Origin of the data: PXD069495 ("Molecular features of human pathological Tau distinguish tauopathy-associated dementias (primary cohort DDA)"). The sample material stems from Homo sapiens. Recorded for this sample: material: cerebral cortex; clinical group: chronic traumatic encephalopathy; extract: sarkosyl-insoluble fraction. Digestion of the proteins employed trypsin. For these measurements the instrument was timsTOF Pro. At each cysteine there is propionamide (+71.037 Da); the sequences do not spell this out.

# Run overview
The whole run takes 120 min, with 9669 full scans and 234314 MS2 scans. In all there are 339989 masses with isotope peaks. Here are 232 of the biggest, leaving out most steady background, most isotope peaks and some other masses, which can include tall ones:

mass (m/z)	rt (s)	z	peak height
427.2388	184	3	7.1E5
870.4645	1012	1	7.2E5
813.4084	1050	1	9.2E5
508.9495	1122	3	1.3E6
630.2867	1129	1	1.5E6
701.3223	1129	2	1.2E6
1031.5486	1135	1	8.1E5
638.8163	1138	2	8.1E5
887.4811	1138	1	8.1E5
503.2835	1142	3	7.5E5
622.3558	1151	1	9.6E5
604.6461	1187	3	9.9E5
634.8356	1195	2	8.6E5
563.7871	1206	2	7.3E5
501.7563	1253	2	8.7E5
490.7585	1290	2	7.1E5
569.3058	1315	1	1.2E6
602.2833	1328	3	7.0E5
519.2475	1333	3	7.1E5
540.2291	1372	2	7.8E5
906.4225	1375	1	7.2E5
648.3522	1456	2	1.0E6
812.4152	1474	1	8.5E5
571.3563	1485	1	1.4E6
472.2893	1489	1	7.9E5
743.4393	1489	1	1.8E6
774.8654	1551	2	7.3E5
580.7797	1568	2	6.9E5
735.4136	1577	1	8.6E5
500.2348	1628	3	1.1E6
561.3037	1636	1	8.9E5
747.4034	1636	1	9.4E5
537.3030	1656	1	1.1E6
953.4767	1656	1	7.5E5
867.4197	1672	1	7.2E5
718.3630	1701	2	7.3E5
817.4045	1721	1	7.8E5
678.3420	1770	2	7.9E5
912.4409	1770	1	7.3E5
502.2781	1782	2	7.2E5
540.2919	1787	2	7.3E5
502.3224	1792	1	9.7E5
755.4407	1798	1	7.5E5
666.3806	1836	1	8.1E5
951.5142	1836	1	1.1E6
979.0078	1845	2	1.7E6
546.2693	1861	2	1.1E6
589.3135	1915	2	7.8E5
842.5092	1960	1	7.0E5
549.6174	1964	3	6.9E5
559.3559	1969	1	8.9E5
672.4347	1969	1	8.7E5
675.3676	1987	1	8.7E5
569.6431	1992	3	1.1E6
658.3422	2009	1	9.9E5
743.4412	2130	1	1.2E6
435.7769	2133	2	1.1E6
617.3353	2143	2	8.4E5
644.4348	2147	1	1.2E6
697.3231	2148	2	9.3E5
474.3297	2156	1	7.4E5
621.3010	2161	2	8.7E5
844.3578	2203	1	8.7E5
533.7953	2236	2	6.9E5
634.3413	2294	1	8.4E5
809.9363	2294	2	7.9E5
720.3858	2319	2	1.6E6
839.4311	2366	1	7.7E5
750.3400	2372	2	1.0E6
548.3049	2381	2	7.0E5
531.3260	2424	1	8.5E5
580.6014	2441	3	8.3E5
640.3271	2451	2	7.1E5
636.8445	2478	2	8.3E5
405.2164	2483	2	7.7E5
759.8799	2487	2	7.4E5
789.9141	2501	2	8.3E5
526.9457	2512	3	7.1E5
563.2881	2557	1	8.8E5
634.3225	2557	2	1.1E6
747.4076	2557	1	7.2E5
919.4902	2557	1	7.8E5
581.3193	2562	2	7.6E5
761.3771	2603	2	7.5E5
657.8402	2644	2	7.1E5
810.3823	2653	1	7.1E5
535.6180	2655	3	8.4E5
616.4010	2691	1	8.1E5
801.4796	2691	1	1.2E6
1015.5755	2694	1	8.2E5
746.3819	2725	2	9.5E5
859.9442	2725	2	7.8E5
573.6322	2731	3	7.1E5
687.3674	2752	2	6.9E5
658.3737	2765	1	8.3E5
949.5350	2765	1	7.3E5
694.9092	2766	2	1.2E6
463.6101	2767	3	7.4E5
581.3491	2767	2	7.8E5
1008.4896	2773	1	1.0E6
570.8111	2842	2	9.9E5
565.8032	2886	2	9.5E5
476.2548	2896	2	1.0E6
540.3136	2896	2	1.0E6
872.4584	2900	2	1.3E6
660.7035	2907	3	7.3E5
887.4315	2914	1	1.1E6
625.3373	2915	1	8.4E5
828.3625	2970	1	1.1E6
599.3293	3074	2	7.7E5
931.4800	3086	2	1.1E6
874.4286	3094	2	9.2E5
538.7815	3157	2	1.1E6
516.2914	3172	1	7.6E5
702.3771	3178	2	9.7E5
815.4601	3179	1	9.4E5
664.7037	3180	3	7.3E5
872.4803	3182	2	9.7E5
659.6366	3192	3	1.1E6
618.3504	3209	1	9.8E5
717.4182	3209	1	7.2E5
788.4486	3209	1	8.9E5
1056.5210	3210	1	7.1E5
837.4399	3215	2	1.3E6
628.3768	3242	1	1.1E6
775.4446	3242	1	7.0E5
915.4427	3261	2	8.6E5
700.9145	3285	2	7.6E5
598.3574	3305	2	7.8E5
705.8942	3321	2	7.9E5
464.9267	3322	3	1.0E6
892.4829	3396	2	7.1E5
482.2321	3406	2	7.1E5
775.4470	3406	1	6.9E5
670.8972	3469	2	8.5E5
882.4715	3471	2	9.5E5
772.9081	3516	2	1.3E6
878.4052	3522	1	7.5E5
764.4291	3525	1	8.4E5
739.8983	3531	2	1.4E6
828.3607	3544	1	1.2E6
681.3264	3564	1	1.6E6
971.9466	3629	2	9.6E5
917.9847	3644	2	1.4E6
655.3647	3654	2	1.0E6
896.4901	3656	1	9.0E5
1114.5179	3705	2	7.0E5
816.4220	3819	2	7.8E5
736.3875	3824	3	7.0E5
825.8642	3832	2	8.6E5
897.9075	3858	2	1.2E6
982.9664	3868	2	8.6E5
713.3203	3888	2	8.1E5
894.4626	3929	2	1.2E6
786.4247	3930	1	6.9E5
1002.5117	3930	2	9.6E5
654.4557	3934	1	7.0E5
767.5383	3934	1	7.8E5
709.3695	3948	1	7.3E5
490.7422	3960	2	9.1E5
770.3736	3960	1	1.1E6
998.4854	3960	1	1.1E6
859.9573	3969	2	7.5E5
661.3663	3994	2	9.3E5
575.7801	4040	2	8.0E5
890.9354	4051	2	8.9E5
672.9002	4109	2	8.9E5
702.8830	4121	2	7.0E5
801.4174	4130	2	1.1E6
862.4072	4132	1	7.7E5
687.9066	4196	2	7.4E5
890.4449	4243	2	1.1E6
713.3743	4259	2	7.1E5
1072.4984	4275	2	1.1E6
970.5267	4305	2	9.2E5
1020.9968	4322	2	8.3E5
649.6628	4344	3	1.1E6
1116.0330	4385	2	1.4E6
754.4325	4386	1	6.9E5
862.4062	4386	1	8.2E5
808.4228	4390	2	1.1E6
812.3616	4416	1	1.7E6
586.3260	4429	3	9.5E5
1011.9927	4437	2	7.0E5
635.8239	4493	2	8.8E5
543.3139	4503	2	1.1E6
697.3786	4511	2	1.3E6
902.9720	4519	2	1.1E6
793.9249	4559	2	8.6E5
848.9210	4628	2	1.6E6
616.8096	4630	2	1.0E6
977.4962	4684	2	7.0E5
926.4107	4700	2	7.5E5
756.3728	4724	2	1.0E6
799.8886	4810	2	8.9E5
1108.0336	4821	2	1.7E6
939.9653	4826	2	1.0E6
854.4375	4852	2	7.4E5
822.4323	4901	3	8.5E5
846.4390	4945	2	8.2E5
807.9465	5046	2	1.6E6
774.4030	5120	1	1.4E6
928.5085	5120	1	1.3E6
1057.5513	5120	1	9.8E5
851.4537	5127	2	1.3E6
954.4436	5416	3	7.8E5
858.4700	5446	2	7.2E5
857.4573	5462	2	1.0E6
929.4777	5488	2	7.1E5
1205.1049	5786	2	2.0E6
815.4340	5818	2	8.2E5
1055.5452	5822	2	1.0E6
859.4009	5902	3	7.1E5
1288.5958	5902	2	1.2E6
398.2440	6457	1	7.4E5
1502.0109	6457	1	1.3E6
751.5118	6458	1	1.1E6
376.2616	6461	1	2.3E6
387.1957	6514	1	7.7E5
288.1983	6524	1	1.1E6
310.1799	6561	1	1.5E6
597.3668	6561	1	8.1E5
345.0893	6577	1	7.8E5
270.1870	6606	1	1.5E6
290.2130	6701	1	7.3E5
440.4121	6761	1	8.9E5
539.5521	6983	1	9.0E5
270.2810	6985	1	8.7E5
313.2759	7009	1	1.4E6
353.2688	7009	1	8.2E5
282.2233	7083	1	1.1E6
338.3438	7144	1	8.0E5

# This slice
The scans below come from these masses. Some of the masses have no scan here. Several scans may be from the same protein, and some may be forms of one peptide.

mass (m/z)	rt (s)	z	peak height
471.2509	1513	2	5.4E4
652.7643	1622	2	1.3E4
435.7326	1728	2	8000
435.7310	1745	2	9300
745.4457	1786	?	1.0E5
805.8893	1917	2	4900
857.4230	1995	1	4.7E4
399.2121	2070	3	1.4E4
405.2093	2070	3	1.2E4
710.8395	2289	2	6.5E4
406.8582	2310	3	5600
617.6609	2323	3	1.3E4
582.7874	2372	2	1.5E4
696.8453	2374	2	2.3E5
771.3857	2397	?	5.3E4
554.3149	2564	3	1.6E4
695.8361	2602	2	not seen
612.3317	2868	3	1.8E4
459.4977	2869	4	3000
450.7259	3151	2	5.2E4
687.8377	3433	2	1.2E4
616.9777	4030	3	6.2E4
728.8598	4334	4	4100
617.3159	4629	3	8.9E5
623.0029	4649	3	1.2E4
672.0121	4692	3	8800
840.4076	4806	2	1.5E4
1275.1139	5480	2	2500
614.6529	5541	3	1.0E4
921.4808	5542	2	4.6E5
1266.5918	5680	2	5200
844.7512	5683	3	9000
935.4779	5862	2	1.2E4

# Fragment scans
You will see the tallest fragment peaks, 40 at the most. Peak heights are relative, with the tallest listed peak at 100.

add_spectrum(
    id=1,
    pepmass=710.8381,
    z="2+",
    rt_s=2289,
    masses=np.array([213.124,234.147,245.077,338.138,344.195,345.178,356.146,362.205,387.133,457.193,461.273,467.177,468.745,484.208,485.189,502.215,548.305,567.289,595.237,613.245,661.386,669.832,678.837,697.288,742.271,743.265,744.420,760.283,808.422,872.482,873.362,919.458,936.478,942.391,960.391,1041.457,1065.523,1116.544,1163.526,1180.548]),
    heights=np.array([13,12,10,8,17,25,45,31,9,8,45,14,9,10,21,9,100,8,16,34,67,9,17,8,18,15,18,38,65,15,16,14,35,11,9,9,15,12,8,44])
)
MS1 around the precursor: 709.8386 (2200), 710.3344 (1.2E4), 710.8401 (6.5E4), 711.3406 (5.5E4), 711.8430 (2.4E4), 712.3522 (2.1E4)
Candidates, best first: {"[+27.9949]-EVDEQMLSVQSK": 0.35}
Marked peaks: 548.305 (y5); 661.386 (y6); 461.273 (y4); 760.283 (b6); 362.205 (y3); 345.178 (y3-NH3); 742.271 (b6-H2O); 344.195 (y3-H2O); 873.362 (b7); 743.265 (b6-NH3); 234.147 (y2); 942.391 (b8-H2O); 245.077 (internal DE); 1041.457 (b9-H2O); 960.391 (b8)

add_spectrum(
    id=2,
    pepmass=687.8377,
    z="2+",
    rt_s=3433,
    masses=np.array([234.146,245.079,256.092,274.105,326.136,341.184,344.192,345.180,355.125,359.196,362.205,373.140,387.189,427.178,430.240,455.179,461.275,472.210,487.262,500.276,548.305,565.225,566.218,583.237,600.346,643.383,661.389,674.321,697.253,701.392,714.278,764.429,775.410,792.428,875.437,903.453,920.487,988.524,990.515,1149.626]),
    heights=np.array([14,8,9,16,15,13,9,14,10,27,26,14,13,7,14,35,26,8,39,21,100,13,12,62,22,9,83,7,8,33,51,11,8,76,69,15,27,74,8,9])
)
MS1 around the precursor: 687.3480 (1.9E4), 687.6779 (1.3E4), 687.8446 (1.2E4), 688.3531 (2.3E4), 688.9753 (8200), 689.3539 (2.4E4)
Candidates, best first: {"EVD[-18.0106]EQMLSVQSK": 0.35, "E[-18.0106]VDEQMLSVQSK": 0.30, "EVDE[-18.0106]QMLSVQSK": 0.25}
Marked peaks, assuming the first: 548.305 (y5); 661.389 (y6); 792.428 (y7); 583.237 (b5); 714.278 (b6); 455.179 (b4); 920.487 (y8); 362.205 (y3); 461.275 (y4); 326.136 (b3); 234.146 (y2); 345.180 (y3-NH3); 565.225 (b5-H2O); 355.125 (internal D[-18.0106]EQ); 344.192 (y3-H2O); 643.383 (y6-H2O); 697.253 (b6-NH3); 775.410 (y7-NH3)

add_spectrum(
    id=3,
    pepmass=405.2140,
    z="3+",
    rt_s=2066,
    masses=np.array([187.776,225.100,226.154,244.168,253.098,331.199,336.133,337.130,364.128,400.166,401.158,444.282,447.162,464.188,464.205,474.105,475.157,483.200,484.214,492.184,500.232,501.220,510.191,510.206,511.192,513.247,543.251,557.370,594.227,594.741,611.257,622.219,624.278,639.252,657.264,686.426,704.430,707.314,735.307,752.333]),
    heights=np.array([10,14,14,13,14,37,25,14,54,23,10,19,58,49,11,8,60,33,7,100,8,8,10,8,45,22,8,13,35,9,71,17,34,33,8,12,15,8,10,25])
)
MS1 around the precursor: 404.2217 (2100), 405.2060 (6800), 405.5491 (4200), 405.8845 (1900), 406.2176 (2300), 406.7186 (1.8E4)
Candidates, best first: {"EQDHFLISPK": 0.99}
Marked peaks: 492.184 (b4-H2O); 331.199 (y3); 639.252 (b5-H2O); 752.333 (b6-H2O); 513.247 (internal DHFL); 444.282 (y4); 704.430 (y6); 226.154 (y2-H2O); 244.168 (y2); 557.370 (y5); 686.426 (y6-H2O); 510.191 (b4); 657.264 (b5)

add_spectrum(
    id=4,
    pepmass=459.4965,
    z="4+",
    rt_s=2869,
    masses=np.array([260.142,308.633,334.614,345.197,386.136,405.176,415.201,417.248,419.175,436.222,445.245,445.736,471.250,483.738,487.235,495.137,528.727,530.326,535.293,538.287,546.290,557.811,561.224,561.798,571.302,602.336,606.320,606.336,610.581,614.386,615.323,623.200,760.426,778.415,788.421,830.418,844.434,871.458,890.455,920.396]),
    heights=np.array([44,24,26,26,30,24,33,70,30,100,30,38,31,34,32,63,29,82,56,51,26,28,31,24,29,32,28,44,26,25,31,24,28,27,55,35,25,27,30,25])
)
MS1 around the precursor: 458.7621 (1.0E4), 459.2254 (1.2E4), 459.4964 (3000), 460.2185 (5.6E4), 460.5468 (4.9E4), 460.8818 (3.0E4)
Candidates, best first: {"CIIHLHTPATAAVSAMK": 0.90}
Marked peaks: 436.222 (y4); 535.293 (y5); 788.421 (b6); 538.287 (b4); 260.142 (a2); 615.323 (b11(2+)); 445.245 (b7(2+)); 606.320 (y6); 760.426 (a6); 778.415 (y8); 871.458 (b7-H2O)

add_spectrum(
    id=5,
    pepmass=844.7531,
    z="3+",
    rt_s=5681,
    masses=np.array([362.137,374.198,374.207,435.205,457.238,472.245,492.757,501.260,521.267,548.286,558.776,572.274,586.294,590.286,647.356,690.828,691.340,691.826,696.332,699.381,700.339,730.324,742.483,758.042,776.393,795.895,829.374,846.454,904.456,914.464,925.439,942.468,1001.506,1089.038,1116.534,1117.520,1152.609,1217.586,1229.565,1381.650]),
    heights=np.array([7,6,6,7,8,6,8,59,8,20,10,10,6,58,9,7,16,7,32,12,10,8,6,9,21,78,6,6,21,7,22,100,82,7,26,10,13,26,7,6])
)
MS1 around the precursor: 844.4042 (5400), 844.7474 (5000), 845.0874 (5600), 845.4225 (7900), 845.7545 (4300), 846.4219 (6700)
Candidates, best first: {"IENPNQFVPLYTDPQEVLEMR": 0.99}
Marked peaks: 942.468 (b8); 1001.506 (y8); 795.895 (y13(2+)); 501.260 (y8(2+)); 590.286 (internal PLYTD); 696.332 (b6); 1116.534 (y9); 1217.586 (y10); 925.439 (b8-NH3); 776.393 (y6); 904.456 (y7); 548.286 (y4); 1152.609 (b10); 558.776 (y9(2+)); 647.356 (y5); 435.205 (y3); 690.828 (y11(2+)); 374.207 (internal PLY)

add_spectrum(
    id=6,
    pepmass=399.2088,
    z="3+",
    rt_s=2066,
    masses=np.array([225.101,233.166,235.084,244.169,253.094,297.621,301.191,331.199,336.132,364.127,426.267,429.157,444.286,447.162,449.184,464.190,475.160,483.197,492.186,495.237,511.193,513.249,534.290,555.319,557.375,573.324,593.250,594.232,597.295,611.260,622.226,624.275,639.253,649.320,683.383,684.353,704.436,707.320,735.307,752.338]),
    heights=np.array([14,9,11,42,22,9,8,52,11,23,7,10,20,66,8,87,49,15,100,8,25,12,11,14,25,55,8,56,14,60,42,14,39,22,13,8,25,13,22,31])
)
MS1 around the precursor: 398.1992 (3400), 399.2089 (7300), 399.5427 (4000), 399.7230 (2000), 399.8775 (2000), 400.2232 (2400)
Relative to scan 3, this peptide measures about 18.02 Da lighter. The peaks in common include scan 3's y2, y3, y4, y5 and y6. Shifted by that mass: that scan's b4 to 492.186, b5 to 639.253.
Candidates, best first: {"[-18.0106]-EQDHFLISPK": 0.65}
Marked peaks: 492.186 (b4); 464.190 (a4); 611.260 (a5); 331.199 (y3); 475.160 (b4-NH3); 244.169 (y2); 622.226 (b5-NH3); 639.253 (b5); 752.338 (b6); 557.375 (y5); 704.436 (y6); 735.307 (b6-NH3); 253.094 (internal DH); 444.286 (y4); 225.101 (internal DH-CO); 513.249 (internal DHFL); 534.290 (y9-NH3(2+)); 426.267 (y4-H2O)

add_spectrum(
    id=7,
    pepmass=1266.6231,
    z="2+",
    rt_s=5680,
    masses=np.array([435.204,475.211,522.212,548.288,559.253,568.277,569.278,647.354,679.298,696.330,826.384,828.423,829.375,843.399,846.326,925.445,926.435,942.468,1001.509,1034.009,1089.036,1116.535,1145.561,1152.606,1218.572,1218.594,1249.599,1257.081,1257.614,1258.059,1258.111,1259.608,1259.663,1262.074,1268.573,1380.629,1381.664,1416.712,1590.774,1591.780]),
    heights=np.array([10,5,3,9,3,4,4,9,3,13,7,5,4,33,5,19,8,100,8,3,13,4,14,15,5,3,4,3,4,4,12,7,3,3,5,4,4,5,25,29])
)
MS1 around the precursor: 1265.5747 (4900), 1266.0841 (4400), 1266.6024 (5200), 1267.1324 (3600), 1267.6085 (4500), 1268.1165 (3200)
The same neutral mass as scan 5, in a different charge state and at about the same time. Shared peaks include that scan's b6, b8, b10, y3, y4, y5, y8 and y9.
Candidates, best first: {"IENPNQFVPLYTDPQEVLEMR": 0.99}
Marked peaks: 942.468 (b8); 843.399 (b7); 1591.780 (y13 M+1); 1590.774 (y13); 925.445 (b8-NH3); 1152.606 (b10); 1145.561 (y19(2+)); 696.330 (b6); 1258.111 (precursor-NH3(2+)); 435.204 (y3); 548.288 (y4); 647.354 (y5); 1001.509 (y8); 1416.712 (b12); 1257.614 (precursor-H2O(2+)); 568.277 (b5); 1116.535 (y9); 679.298 (b6-NH3)

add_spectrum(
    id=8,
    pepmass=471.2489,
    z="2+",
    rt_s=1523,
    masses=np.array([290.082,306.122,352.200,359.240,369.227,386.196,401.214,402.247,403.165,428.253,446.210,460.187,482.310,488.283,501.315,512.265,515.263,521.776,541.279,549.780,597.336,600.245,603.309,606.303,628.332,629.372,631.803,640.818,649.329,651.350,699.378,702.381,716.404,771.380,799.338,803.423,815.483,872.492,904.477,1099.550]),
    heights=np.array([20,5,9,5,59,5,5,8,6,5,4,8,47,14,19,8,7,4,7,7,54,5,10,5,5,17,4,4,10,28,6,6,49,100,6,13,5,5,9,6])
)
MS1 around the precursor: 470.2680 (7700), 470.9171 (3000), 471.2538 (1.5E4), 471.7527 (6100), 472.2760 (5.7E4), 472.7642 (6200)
Candidates, best first: {"AVCDIPPR": 0.99}
Marked peaks: 771.380 (y6); 369.227 (y3); 597.336 (y5); 482.310 (y4); 290.082 (internal CD); 352.200 (y3-NH3); 460.187 (b4); 403.165 (internal CDI); 386.196 (y6(2+))

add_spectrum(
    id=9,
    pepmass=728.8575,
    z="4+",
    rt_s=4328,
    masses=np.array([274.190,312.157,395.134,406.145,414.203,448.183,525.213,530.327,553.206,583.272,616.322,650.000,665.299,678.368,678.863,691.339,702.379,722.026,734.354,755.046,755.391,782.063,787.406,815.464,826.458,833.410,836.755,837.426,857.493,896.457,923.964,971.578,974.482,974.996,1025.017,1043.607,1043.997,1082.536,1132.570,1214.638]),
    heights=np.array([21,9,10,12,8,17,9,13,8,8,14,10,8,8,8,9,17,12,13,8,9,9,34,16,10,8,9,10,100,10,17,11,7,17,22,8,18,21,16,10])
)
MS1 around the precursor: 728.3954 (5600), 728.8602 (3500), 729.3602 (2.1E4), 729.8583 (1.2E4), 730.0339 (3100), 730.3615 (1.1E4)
Candidates, best first: {"GSSCFPVDTTGFCLHSAIYAARPDVR": 0.90}
Marked peaks: 787.406 (y21(3+)); 1025.017 (y18(2+)); 1082.536 (y19(2+)); 274.190 (y2); 923.964 (y16(2+)); 616.322 (y16(3+)); 406.145 (b4); 722.026 (y19(3+)); 650.000 (y17(3+)); 312.157 (internal PVD); 525.213 (a5); 678.368 (y12(2+)); 755.046 (y20(3+)); 553.206 (b5); 974.482 (y17(2+))

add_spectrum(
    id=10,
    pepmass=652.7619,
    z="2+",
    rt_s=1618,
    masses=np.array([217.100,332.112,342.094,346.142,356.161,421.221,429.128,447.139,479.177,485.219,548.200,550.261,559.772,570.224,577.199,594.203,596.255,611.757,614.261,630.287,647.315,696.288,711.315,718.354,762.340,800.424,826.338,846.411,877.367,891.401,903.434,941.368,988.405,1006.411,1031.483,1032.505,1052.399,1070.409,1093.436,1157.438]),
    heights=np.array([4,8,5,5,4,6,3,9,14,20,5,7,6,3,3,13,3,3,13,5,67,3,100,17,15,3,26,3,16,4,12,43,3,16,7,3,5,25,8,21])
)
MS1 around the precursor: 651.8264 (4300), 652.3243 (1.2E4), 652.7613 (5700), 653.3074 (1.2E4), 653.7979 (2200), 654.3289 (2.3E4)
Candidates, best first: {"FSEDDPEYM[+15.9949]R": 0.99}
Marked peaks: 711.315 (y5); 647.315 (y5-CH4SO); 941.368 (y7); 826.338 (y6); 1070.409 (y8); 1157.438 (y9); 485.219 (y3); 877.367 (y7-CH4SO); 1006.411 (y8-CH4SO); 762.340 (y6-CH4SO); 479.177 (b4); 594.203 (b5); 614.261 (y4); 447.139 (internal SEDD); 550.261 (y4-CH4SO); 421.221 (y3-CH4SO); 1052.399 (y8-H2O); 346.142 (b3-H2O); 217.100 (b2-H2O); 356.161 (y5(2+)); 596.255 (y4-H2O); 570.224 (y9-H2O(2+))

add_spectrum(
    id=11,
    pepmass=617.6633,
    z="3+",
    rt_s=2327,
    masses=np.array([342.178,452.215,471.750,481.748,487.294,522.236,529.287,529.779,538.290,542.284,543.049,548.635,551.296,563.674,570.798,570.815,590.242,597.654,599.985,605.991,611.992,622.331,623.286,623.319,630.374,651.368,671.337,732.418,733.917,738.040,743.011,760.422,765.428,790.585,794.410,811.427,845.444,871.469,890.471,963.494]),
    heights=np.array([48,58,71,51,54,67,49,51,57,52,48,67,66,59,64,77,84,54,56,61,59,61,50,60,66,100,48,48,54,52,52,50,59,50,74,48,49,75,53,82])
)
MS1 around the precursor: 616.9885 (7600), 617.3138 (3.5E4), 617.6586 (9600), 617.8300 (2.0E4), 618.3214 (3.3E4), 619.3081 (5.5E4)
Relative to scan 4, this peptide measures about 16.01 Da heavier. The peaks in common include scan 4's b4. Shifted by that mass: scan 4's y5 to 551.296, y6 to 622.331, y8 to 794.410.
Candidates, best first: {"CIIHLHTPATAAVSAM[+15.9949]K": 0.90}
Marked peaks: 651.368 (b5); 871.469 (b7-H2O); 794.410 (y8); 551.296 (y5); 570.798 (b10-H2O(2+)); 622.331 (y6); 611.992 (precursor-NH3(3+)); 452.215 (y4); 538.290 (b4); 481.748 (y10(2+)); 529.287 (b9(2+))

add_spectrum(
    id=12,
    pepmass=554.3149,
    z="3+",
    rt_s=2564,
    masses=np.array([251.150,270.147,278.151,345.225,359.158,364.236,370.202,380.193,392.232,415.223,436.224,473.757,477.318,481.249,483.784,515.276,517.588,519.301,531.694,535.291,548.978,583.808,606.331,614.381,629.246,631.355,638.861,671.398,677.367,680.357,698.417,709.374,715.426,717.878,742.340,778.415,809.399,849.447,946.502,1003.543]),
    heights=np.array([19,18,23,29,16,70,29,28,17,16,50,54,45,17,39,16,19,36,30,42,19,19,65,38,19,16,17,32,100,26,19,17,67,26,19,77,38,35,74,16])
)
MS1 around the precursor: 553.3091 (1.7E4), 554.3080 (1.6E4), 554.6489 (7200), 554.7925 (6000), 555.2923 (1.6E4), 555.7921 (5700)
Compared with scan 4, this peptide measures about 174.03 Da lighter. Recurring here: scan 4's y4, y5, y6 and y8. Shifted by that mass: that scan's b6 to 614.381 (b5 here).
Candidates, best first: {"IIHLHTPATAAVSAMK": 0.99}
Marked peaks: 677.367 (y7); 778.415 (y8); 946.502 (y10); 364.236 (b3); 715.426 (b6); 606.331 (y6); 473.757 (y10(2+)); 436.224 (y4); 477.318 (b4); 535.291 (y5); 483.784 (b9-H2O(2+)); 614.381 (b5); 519.301 (b10-H2O(2+)); 849.447 (y9); 717.878 (y14(2+)); 278.151 (y2); 251.150 (internal IH); 583.808 (y12-H2O(2+)); 270.147 (internal TPA); 709.374 (y14-NH3(2+)); 515.276 (y11-H2O(2+))

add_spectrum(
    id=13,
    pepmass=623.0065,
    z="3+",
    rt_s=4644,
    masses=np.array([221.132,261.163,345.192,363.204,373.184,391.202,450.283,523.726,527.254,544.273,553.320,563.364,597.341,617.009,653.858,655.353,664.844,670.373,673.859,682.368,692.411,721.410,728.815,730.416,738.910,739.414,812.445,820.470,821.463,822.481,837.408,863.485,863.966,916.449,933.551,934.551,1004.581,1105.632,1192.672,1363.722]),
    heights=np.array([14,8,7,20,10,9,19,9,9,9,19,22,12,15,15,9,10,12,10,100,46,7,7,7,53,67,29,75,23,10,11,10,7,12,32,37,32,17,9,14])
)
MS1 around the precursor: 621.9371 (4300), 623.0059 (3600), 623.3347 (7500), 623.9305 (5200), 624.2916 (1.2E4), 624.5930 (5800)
Candidates, best first: {"AATFIGNSTAIQELFKR": 0.99}
Marked peaks: 682.368 (y12(2+)); 820.470 (y6); 739.414 (y13(2+) M+1); 738.910 (y13(2+)); 692.411 (y5); 934.551 (y7 M+1); 933.551 (y7); 1004.581 (y8); 812.445 (y14(2+)); 563.364 (y4); 363.204 (a4); 450.283 (y3); 553.320 (y9(2+)); 1105.632 (y9); 653.858 (y11(2+)); 617.009 (precursor-H2O(3+)); 1363.722 (y12); 916.449 (b10-H2O); 373.184 (b4-H2O); 673.859 (y12-NH3(2+)); 1192.672 (y10); 391.202 (b4)

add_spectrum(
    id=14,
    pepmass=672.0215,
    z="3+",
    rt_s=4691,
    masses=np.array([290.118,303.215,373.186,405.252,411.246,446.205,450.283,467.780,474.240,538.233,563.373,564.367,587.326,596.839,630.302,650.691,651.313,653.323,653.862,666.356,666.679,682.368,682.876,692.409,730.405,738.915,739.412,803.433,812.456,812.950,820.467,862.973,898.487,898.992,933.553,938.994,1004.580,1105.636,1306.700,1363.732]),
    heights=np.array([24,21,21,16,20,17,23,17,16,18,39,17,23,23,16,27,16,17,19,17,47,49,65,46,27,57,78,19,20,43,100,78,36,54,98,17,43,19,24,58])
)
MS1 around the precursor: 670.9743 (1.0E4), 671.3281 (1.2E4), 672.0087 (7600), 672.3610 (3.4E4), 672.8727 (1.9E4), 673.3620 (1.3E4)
Candidates, best first: {"MSATFIGNSTAIQELFKR": 0.55, "M[+15.9949]AATFIGNSTAIQELFKR": 0.30}
Marked peaks, assuming the first: 820.467 (y6); 933.553 (y7); 862.973 (y15(2+)); 739.412 (y13(2+) M+1); 682.876 (y12(2+) M+1); 1363.732 (y12); 738.915 (y13(2+)); 898.992 (y16(2+) M+1); 682.368 (y12(2+)); 692.409 (y5); 1004.580 (y8); 563.373 (y4); 898.487 (y16(2+)); 730.405 (y13-NH3(2+)); 1306.700 (y11); 290.118 (b3); 450.283 (y3); 596.839 (y10(2+)); 303.215 (y2); 812.456 (y14(2+)); 1105.636 (y9); 803.433 (y6-NH3); 653.862 (y11(2+)); 538.233 (b5); 651.313 (b6)

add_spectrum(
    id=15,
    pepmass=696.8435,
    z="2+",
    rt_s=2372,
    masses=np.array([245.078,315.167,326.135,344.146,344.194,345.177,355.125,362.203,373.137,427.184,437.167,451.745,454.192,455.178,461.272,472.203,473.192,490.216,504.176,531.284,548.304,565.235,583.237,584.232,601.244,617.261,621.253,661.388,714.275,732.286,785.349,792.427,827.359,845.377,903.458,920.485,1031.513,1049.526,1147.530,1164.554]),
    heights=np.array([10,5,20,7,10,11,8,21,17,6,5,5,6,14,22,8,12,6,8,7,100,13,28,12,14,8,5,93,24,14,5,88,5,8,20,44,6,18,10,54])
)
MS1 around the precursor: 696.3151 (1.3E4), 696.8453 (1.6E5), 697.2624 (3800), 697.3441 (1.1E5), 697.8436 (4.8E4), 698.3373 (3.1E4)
Candidates, best first: {"EVDEQMLSVQSK": 0.99}
Marked peaks: 548.304 (y5); 661.388 (y6); 792.427 (y7); 1164.554 (y10); 920.485 (y8); 583.237 (b5-H2O); 714.275 (b6-H2O); 461.272 (y4); 362.203 (y3); 326.135 (b3-H2O); 903.458 (y8-NH3); 1049.526 (y9); 373.137 (internal DEQ); 732.286 (b6); 455.178 (b4-H2O); 601.244 (b5); 473.192 (b4); 345.177 (y3-NH3); 344.194 (y3-H2O); 245.078 (internal DE); 1147.530 (y10-NH3); 504.176 (internal DEQM); 355.125 (internal DEQ-H2O); 472.203 (internal VDEQ); 845.377 (b7); 344.146 (b3); 1031.513 (y9-H2O); 451.745 (y8-H2O(2+)); 827.359 (b7-H2O); 315.167 (internal SVQ)

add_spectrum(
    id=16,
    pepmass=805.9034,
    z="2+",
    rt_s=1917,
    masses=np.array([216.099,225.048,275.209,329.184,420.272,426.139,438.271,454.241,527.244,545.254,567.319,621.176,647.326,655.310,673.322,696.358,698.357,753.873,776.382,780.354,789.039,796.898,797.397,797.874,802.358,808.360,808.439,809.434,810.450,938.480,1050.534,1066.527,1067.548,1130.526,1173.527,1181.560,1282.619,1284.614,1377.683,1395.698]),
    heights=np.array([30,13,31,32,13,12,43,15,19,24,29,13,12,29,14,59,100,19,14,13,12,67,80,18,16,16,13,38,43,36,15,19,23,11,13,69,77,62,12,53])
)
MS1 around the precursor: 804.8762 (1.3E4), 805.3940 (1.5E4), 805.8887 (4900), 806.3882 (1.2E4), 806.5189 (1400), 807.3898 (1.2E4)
Candidates, best first: {"SQLTDQELEEYKK": 0.99}
Marked peaks: 698.357 (y11(2+)); 797.397 (precursor-NH3(2+)); 1282.619 (y10); 1181.560 (y9); 796.898 (precursor-H2O(2+)); 696.358 (y5); 1395.698 (y11); 438.271 (y3); 809.434 (y6); 938.480 (y7); 329.184 (b3); 275.209 (y2); 216.099 (b2); 567.319 (y4); 655.310 (b6-H2O); 545.254 (b5); 1066.527 (y8); 753.873 (y12-NH3(2+)); 527.244 (b5-H2O); 802.358 (b7); 673.322 (b6); 1173.527 (b10); 1377.683 (y11-H2O)

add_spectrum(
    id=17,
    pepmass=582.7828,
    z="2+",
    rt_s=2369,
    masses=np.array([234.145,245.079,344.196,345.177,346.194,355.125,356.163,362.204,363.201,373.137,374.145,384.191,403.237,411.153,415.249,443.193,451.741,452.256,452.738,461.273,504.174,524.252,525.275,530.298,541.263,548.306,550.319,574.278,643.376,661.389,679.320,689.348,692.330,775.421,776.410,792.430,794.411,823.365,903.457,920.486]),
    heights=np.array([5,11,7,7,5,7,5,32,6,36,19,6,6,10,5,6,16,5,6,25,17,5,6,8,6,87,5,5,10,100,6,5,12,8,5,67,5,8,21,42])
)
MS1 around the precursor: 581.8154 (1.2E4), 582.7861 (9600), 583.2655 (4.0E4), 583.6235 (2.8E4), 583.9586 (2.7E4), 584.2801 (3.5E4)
Relative to scan 15, this peptide measures about 228.12 Da lighter. Recurring here: that scan's y3, y4, y5, y6, y7 and y8. Shifted by that mass: scan 15's b6 to 504.174 (b4 here).
Candidates, best first: {"DEQMLSVQSK": 0.99}
Marked peaks: 661.389 (y6); 548.306 (y5); 792.430 (y7); 920.486 (y8); 373.137 (b3); 362.204 (y3); 461.273 (y4); 903.457 (y8-NH3); 504.174 (b4); 451.741 (y8-H2O(2+)); 245.079 (b2); 643.376 (y6-H2O); 530.298 (y5-H2O); 345.177 (y3-NH3); 344.196 (y3-H2O); 355.125 (b3-H2O); 525.275 (y9(2+)); 234.145 (y2)

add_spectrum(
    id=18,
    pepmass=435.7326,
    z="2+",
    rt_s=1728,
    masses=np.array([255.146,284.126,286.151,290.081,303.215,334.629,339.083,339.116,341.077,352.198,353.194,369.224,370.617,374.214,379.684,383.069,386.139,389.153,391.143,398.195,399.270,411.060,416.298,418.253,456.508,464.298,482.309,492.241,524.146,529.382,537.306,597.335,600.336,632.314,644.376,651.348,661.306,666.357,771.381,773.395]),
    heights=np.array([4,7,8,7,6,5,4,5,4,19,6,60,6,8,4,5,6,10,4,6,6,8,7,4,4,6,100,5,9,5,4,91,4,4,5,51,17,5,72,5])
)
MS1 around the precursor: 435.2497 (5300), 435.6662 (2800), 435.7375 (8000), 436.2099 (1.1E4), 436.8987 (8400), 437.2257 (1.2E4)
Against scan 8, the neutral mass is about 71.03 Da lighter. Recurring here: that scan's y3, y4, y5 and y6. Moved by the same mass: that scan's b4 to 389.153 (b3 here).
Candidates, best first: {"VCDIPPR": 0.98}
Marked peaks: 482.309 (y4); 597.335 (y5); 771.381 (y6); 369.224 (y3); 352.198 (y3-NH3); 389.153 (b3); 290.081 (internal CD); 464.298 (y4-H2O); 255.146 (y2-NH3)

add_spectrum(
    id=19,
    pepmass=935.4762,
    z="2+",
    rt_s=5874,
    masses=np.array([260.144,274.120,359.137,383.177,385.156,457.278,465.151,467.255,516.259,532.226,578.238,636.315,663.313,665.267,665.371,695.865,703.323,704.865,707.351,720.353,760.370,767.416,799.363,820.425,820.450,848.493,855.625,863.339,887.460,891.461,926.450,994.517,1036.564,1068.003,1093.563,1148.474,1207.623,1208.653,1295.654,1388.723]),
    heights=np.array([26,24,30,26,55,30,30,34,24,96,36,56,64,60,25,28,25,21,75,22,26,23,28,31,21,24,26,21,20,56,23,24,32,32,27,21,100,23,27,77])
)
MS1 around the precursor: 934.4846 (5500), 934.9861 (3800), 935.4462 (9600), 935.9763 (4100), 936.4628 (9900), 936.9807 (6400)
Candidates, best first: {"[+27.9949]-MAATFIGNSTAIQELFK": 0.30, "MAAT[+27.9949]FIGNSTAIQELFK": 0.10}
Marked peaks, assuming the first: 1207.623 (y11); 532.226 (b5-H2O); 663.313 (b6); 385.156 (b4-H2O); 1036.564 (y9); 848.493 (y7); 274.120 (a3); 720.353 (b7); 820.450 (y15(2+))

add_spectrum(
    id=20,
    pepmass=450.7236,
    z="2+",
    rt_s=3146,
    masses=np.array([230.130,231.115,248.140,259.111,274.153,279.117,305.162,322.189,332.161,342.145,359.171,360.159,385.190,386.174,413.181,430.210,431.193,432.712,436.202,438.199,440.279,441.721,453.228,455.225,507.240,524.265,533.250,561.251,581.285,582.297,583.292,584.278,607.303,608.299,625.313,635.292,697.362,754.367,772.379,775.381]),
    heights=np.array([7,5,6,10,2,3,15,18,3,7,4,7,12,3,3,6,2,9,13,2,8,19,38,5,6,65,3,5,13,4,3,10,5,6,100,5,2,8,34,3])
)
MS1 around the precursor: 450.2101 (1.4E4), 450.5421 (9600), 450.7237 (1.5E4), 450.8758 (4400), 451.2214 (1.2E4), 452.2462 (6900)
Candidates, best first: {"QFTAMFR": 0.99}
Marked peaks: 625.313 (y5); 524.265 (y4); 453.228 (y3); 772.379 (y6); 441.721 (precursor-H2O(2+)); 322.189 (y2); 305.162 (y2-NH3); 436.202 (y3-NH3); 259.111 (b2-NH3); 754.367 (y6-H2O); 360.159 (b3-NH3); 248.140 (a2); 430.210 (b4-H2O); 507.240 (y4-NH3); 607.303 (y5-H2O); 561.251 (b5-H2O); 359.171 (b3-H2O); 279.117 (internal MF); 431.193 (b4-NH3)

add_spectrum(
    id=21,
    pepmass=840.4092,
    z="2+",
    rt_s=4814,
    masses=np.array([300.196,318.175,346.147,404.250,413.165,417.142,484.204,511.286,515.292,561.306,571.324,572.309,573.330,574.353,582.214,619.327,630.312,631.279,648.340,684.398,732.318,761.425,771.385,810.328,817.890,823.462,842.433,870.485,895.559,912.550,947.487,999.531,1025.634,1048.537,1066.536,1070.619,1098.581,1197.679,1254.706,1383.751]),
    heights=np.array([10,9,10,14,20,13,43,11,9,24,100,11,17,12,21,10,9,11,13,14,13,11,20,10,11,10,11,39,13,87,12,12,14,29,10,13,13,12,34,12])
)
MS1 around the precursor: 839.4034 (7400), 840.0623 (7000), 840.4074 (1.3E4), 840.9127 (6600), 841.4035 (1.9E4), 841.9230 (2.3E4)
Candidates, best first: {"N[-17.0265]SSYFVEWIPNNVK": 0.35}
Marked peaks: 571.324 (y5); 870.485 (y7); 582.214 (b5); 684.398 (y6); 1098.581 (y9); 417.142 (b4-H2O); 999.531 (y8); 810.328 (b7)

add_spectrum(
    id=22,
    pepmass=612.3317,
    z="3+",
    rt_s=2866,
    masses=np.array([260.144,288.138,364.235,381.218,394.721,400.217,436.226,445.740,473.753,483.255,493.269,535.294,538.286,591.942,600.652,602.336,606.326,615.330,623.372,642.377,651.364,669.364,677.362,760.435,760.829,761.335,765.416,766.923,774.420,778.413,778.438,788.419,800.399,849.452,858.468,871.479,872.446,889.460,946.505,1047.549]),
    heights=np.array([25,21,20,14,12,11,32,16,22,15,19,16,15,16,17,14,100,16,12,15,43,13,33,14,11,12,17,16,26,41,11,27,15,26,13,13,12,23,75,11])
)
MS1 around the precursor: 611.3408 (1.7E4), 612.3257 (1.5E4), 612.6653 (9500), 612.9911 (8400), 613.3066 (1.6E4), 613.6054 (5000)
Same neutral mass as scan 4, at another charge and at about the same time. Shared peaks include scan 4's b4, b6, b11(2+), y4, y5, y6 and y8.
Candidates, best first: {"CIIHLHTPATAAVSAMK": 0.99}
Marked peaks: 606.326 (y6); 946.505 (y10); 651.364 (b5); 778.413 (y8); 677.362 (y7); 436.226 (y4); 788.419 (b6); 774.420 (y15(2+)); 849.452 (y9); 260.144 (a2); 889.460 (b7); 473.753 (y10(2+)); 288.138 (b2); 364.235 (internal IIH); 765.416 (y15-H2O(2+)); 535.294 (y5); 615.330 (b11(2+)); 538.286 (b4); 394.721 (b6(2+)); 623.372 (a5); 1047.549 (y11)

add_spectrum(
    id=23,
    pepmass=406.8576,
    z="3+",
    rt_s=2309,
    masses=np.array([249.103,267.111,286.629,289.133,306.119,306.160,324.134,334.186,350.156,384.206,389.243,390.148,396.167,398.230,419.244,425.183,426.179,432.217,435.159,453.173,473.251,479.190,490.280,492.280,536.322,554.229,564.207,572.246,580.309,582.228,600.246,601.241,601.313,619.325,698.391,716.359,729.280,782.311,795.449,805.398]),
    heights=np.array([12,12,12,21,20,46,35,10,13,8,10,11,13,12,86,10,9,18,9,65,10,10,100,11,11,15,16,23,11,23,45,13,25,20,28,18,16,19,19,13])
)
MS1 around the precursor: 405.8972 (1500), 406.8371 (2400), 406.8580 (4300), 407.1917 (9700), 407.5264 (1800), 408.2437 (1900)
Candidates, best first: {"GEHEFEALMR": 0.99}
Marked peaks: 490.280 (y4); 419.244 (y3); 453.173 (b4); 306.160 (y2); 600.246 (b5); 324.134 (b3); 601.313 (y5-H2O); 582.228 (b5-H2O); 572.246 (a5); 289.133 (y2-NH3); 306.119 (b3-H2O); 619.325 (y5); 782.311 (b7-H2O); 729.280 (b6); 267.111 (internal EH); 473.251 (y4-NH3); 435.159 (b4-H2O)

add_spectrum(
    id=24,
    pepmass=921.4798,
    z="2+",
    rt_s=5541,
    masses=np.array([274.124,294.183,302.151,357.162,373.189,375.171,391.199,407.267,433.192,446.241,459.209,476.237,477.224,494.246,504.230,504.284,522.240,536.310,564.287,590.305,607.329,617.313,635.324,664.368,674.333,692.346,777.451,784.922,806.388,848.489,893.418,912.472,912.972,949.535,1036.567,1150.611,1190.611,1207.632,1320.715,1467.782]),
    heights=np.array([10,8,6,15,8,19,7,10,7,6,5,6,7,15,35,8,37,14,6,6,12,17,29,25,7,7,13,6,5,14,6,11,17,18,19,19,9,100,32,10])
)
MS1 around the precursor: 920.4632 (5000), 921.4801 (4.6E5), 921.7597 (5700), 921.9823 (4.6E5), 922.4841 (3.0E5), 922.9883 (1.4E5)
Candidates, best first: {"MAATFIGNSTAIQELFK": 0.99}
Marked peaks: 1207.632 (y11); 522.240 (b5); 504.230 (b5-H2O); 1320.715 (y12); 635.324 (b6); 664.368 (y5); 1150.611 (y10); 1036.567 (y9); 375.171 (b4); 949.535 (y8); 912.972 (precursor-NH3(2+)); 617.313 (b6-H2O); 494.246 (a5); 357.162 (b4-H2O); 848.489 (y7); 536.310 (y4); 777.451 (y6); 607.329 (a6); 912.472 (precursor-H2O(2+)); 1467.782 (y13); 407.267 (y3); 274.124 (b3); 1190.611 (y11-NH3); 294.183 (y2); 391.199 (internal AATF); 674.333 (b7-H2O); 692.346 (b7); 784.922 (y14(2+)); 893.418 (b9); 806.388 (b8)

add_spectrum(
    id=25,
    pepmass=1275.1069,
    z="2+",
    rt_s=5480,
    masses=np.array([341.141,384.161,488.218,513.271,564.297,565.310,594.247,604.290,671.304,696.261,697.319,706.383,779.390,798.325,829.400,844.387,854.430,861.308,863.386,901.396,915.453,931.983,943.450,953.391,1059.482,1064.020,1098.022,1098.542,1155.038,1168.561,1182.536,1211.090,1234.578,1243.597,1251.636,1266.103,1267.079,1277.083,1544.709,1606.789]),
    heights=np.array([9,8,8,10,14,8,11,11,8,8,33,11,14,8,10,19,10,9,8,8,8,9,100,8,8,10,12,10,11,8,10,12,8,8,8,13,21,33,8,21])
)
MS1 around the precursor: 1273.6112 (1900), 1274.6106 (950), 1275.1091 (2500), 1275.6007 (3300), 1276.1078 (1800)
Candidates, best first: unknown

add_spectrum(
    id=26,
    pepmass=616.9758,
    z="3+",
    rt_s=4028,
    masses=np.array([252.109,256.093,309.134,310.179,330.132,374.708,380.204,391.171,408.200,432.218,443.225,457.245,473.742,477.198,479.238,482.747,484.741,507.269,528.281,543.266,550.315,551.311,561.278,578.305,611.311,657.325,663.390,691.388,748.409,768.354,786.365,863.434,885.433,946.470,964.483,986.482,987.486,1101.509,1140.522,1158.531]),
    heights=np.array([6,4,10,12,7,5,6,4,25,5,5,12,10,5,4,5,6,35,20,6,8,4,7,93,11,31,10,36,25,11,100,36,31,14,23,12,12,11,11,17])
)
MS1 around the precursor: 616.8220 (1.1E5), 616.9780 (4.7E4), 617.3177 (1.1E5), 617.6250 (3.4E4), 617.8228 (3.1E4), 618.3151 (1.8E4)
Candidates, best first: {"NHGVVALGDTVEEAFYK": 0.99}
Marked peaks: 786.365 (y6); 578.305 (b6); 691.388 (b7); 863.434 (b9); 507.269 (b5); 657.325 (y5); 885.433 (y7); 748.409 (b8); 408.200 (b4); 964.483 (b10); 528.281 (y4); 1158.531 (y10); 946.470 (b10-H2O); 986.482 (y8); 987.486 (y8 M+1); 310.179 (y2); 457.245 (y3); 1101.509 (y9); 768.354 (y6-H2O); 1140.522 (y10-H2O); 473.742 (b10-H2O(2+)); 309.134 (b3); 663.390 (a7); 561.278 (b6-NH3); 330.132 (internal EEA); 380.204 (a4); 484.741 (y8-H2O(2+)); 252.109 (b2); 443.225 (y7(2+)); 477.198 (internal EEAF); 374.708 (b8(2+)); 432.218 (b9(2+)); 482.747 (b10(2+)); 391.171 (b4-NH3)

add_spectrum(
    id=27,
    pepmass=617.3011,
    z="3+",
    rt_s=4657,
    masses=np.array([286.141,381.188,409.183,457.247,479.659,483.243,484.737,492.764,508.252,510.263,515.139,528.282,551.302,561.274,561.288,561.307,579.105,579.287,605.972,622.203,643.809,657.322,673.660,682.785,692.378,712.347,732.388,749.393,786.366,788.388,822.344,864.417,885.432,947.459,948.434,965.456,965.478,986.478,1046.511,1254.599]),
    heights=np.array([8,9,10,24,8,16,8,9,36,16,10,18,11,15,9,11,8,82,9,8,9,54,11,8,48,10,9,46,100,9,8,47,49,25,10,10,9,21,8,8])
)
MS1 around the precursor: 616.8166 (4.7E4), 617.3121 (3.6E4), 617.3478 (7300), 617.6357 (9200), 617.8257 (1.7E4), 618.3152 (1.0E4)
Compared with scan 26, this peptide measures about 0.98 Da heavier. The peaks in common include that scan's y3, y4, y5, y6, y7 and y8. Shifted by that mass: that scan's b4 to 409.183, b5 to 508.252, b6 to 579.287, b7 to 692.378, b8 to 749.393.
Candidates, best first: {"N[+0.9840]HGVVALGDTVEEAFYK": 0.98}
Marked peaks: 786.366 (y6); 579.287 (b6); 657.322 (y5); 885.432 (y7); 692.378 (b7); 864.417 (b9); 749.393 (b8); 508.252 (b5); 947.459 (b10-H2O); 457.247 (y3); 986.478 (y8); 528.282 (y4); 483.243 (b10(2+)); 561.274 (b6-H2O); 712.347 (y13-H2O(2+)); 409.183 (b4); 948.434 (b10-NH3); 381.188 (a4); 965.478 (b10); 484.737 (y8-H2O(2+)); 1046.511 (b11-H2O); 286.141 (internal LGD); 1254.599 (y11-NH3)

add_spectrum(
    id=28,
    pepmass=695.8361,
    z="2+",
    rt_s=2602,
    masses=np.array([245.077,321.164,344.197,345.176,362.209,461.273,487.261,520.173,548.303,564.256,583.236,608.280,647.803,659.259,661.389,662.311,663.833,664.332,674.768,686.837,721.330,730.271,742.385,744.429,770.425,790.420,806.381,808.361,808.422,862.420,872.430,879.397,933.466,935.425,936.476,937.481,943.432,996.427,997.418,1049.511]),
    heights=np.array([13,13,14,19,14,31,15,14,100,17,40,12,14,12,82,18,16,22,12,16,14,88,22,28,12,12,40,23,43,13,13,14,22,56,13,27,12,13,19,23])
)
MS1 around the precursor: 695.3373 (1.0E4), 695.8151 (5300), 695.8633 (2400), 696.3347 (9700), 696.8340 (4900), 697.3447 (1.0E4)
Candidates, best first: {"EVD[-18.0106]EQM[+15.9949]LSVQSK": 0.35, "EVDE[-18.0106]QM[+15.9949]LSVQSK": 0.25, "E[-18.0106]VDEQM[+15.9949]LSVQSK": 0.25}
Marked peaks, assuming the first: 548.303 (y5); 730.271 (b6); 661.389 (y6); 808.422 (y7); 583.236 (b5); 461.273 (y4); 744.429 (y7-CH4SO); 664.332 (precursor-CH4SO(2+) M+1); 345.176 (y3-NH3); 663.833 (precursor-CH4SO(2+)); 344.197 (y3-H2O); 362.209 (y3); 936.476 (y8); 790.420 (y7-H2O)

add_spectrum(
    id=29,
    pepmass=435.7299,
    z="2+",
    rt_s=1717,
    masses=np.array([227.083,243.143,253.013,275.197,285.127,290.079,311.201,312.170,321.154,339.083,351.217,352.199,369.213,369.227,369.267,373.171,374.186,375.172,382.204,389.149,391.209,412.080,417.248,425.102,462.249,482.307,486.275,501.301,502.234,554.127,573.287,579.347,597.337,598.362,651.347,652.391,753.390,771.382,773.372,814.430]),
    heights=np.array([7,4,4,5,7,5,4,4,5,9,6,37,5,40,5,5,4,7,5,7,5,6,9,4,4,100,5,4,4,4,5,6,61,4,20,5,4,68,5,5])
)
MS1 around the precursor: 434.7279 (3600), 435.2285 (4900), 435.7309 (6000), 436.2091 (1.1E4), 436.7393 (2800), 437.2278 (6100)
The same precursor as scan 18 and at about the same time. Shared peaks include that scan's b3, y3, y4, y5 and y6.
Candidates, best first: {"VCDIPPR": 0.95}
Marked peaks: 482.307 (y4); 771.382 (y6); 597.337 (y5); 369.227 (y3); 352.199 (y3-NH3); 389.149 (b3); 351.217 (y3-H2O); 290.079 (internal CD); 502.234 (b4)

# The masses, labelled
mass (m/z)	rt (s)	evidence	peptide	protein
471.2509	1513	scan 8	AVCDIPPR	TUBB4A (or a close relative)
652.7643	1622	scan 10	FSEDDPEYM[+15.9949]R	ADD2
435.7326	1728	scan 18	VCDIPPR	TUBB4A (or a close relative)
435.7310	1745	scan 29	VCDIPPR	TUBB4A (or a close relative)
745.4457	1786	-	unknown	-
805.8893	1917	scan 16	SQLTDQELEEYKK	ADD2
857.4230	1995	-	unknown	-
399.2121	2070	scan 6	[-18.0106]-EQDHFLISPK (uncertain)	ADD2, if the peptide is right
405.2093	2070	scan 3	EQDHFLISPK	ADD2
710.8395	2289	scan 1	[+27.9949]-EVDEQMLSVQSK (only a guess)	TUBB4A, if the peptide is right
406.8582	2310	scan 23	GEHEFEALMR	ADD2
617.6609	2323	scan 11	CIIHLHTPATAAVSAM[+15.9949]K	ADD2
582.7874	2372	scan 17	DEQMLSVQSK	TUBB4A
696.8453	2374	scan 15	EVDEQMLSVQSK	TUBB4A
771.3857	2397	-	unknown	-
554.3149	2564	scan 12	IIHLHTPATAAVSAMK	ADD2
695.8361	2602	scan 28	EVD[-18.0106]EQM[+15.9949]LSVQSK (site uncertain)	TUBB4A
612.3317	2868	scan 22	CIIHLHTPATAAVSAMK	ADD2
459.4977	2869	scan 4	CIIHLHTPATAAVSAMK	ADD2
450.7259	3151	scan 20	QFTAMFR	TUBB4A (or a close relative)
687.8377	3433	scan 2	EVD[-18.0106]EQMLSVQSK (site uncertain)	TUBB4A
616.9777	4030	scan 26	NHGVVALGDTVEEAFYK	ADD2
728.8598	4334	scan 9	GSSCFPVDTTGFCLHSAIYAARPDVR	ADD2
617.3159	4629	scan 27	N[+0.9840]HGVVALGDTVEEAFYK	ADD2
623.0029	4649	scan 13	AATFIGNSTAIQELFKR	TUBB4A
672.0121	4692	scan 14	MSATFIGNSTAIQELFKR (uncertain)	TUBB4B (or a close relative), if the peptide is right
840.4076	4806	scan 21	N[-17.0265]SSYFVEWIPNNVK (only a guess)	TUBB4A (or a close relative), if the peptide is right
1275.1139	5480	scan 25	unknown	-
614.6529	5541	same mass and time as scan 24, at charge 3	MAATFIGNSTAIQELFK	TUBB4A
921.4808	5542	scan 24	MAATFIGNSTAIQELFK	TUBB4A
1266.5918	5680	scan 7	IENPNQFVPLYTDPQEVLEMR	ADD2
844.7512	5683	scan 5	IENPNQFVPLYTDPQEVLEMR	ADD2
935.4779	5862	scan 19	[+27.9949]-MAATFIGNSTAIQELFK (only a guess)	TUBB4A, if the peptide is right

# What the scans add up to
- Scans 2, 8, 13, 15, 17, 18, 20, 24, 28 and 29: 7 peptides of Tubulin beta-4A chain (TUBB4A, P04350). These scans cover residues 325-336, 352-359, 363-380 and 384-390 of its 444 residues. 3 of the peptides could also come from a close relative. Scans 1, 19 and 21 may belong here too.
- Scans 3, 4, 5, 7, 9, 10, 11, 12, 16, 22, 23, 26 and 27: 9 peptides of Beta-adducin (ADD2, P35612). These scans cover residues 24-33, 164-173, 198-240, 289-305, 361-370, 479-499 and 558-570 of its 726 residues. Scan 6 may belong here too.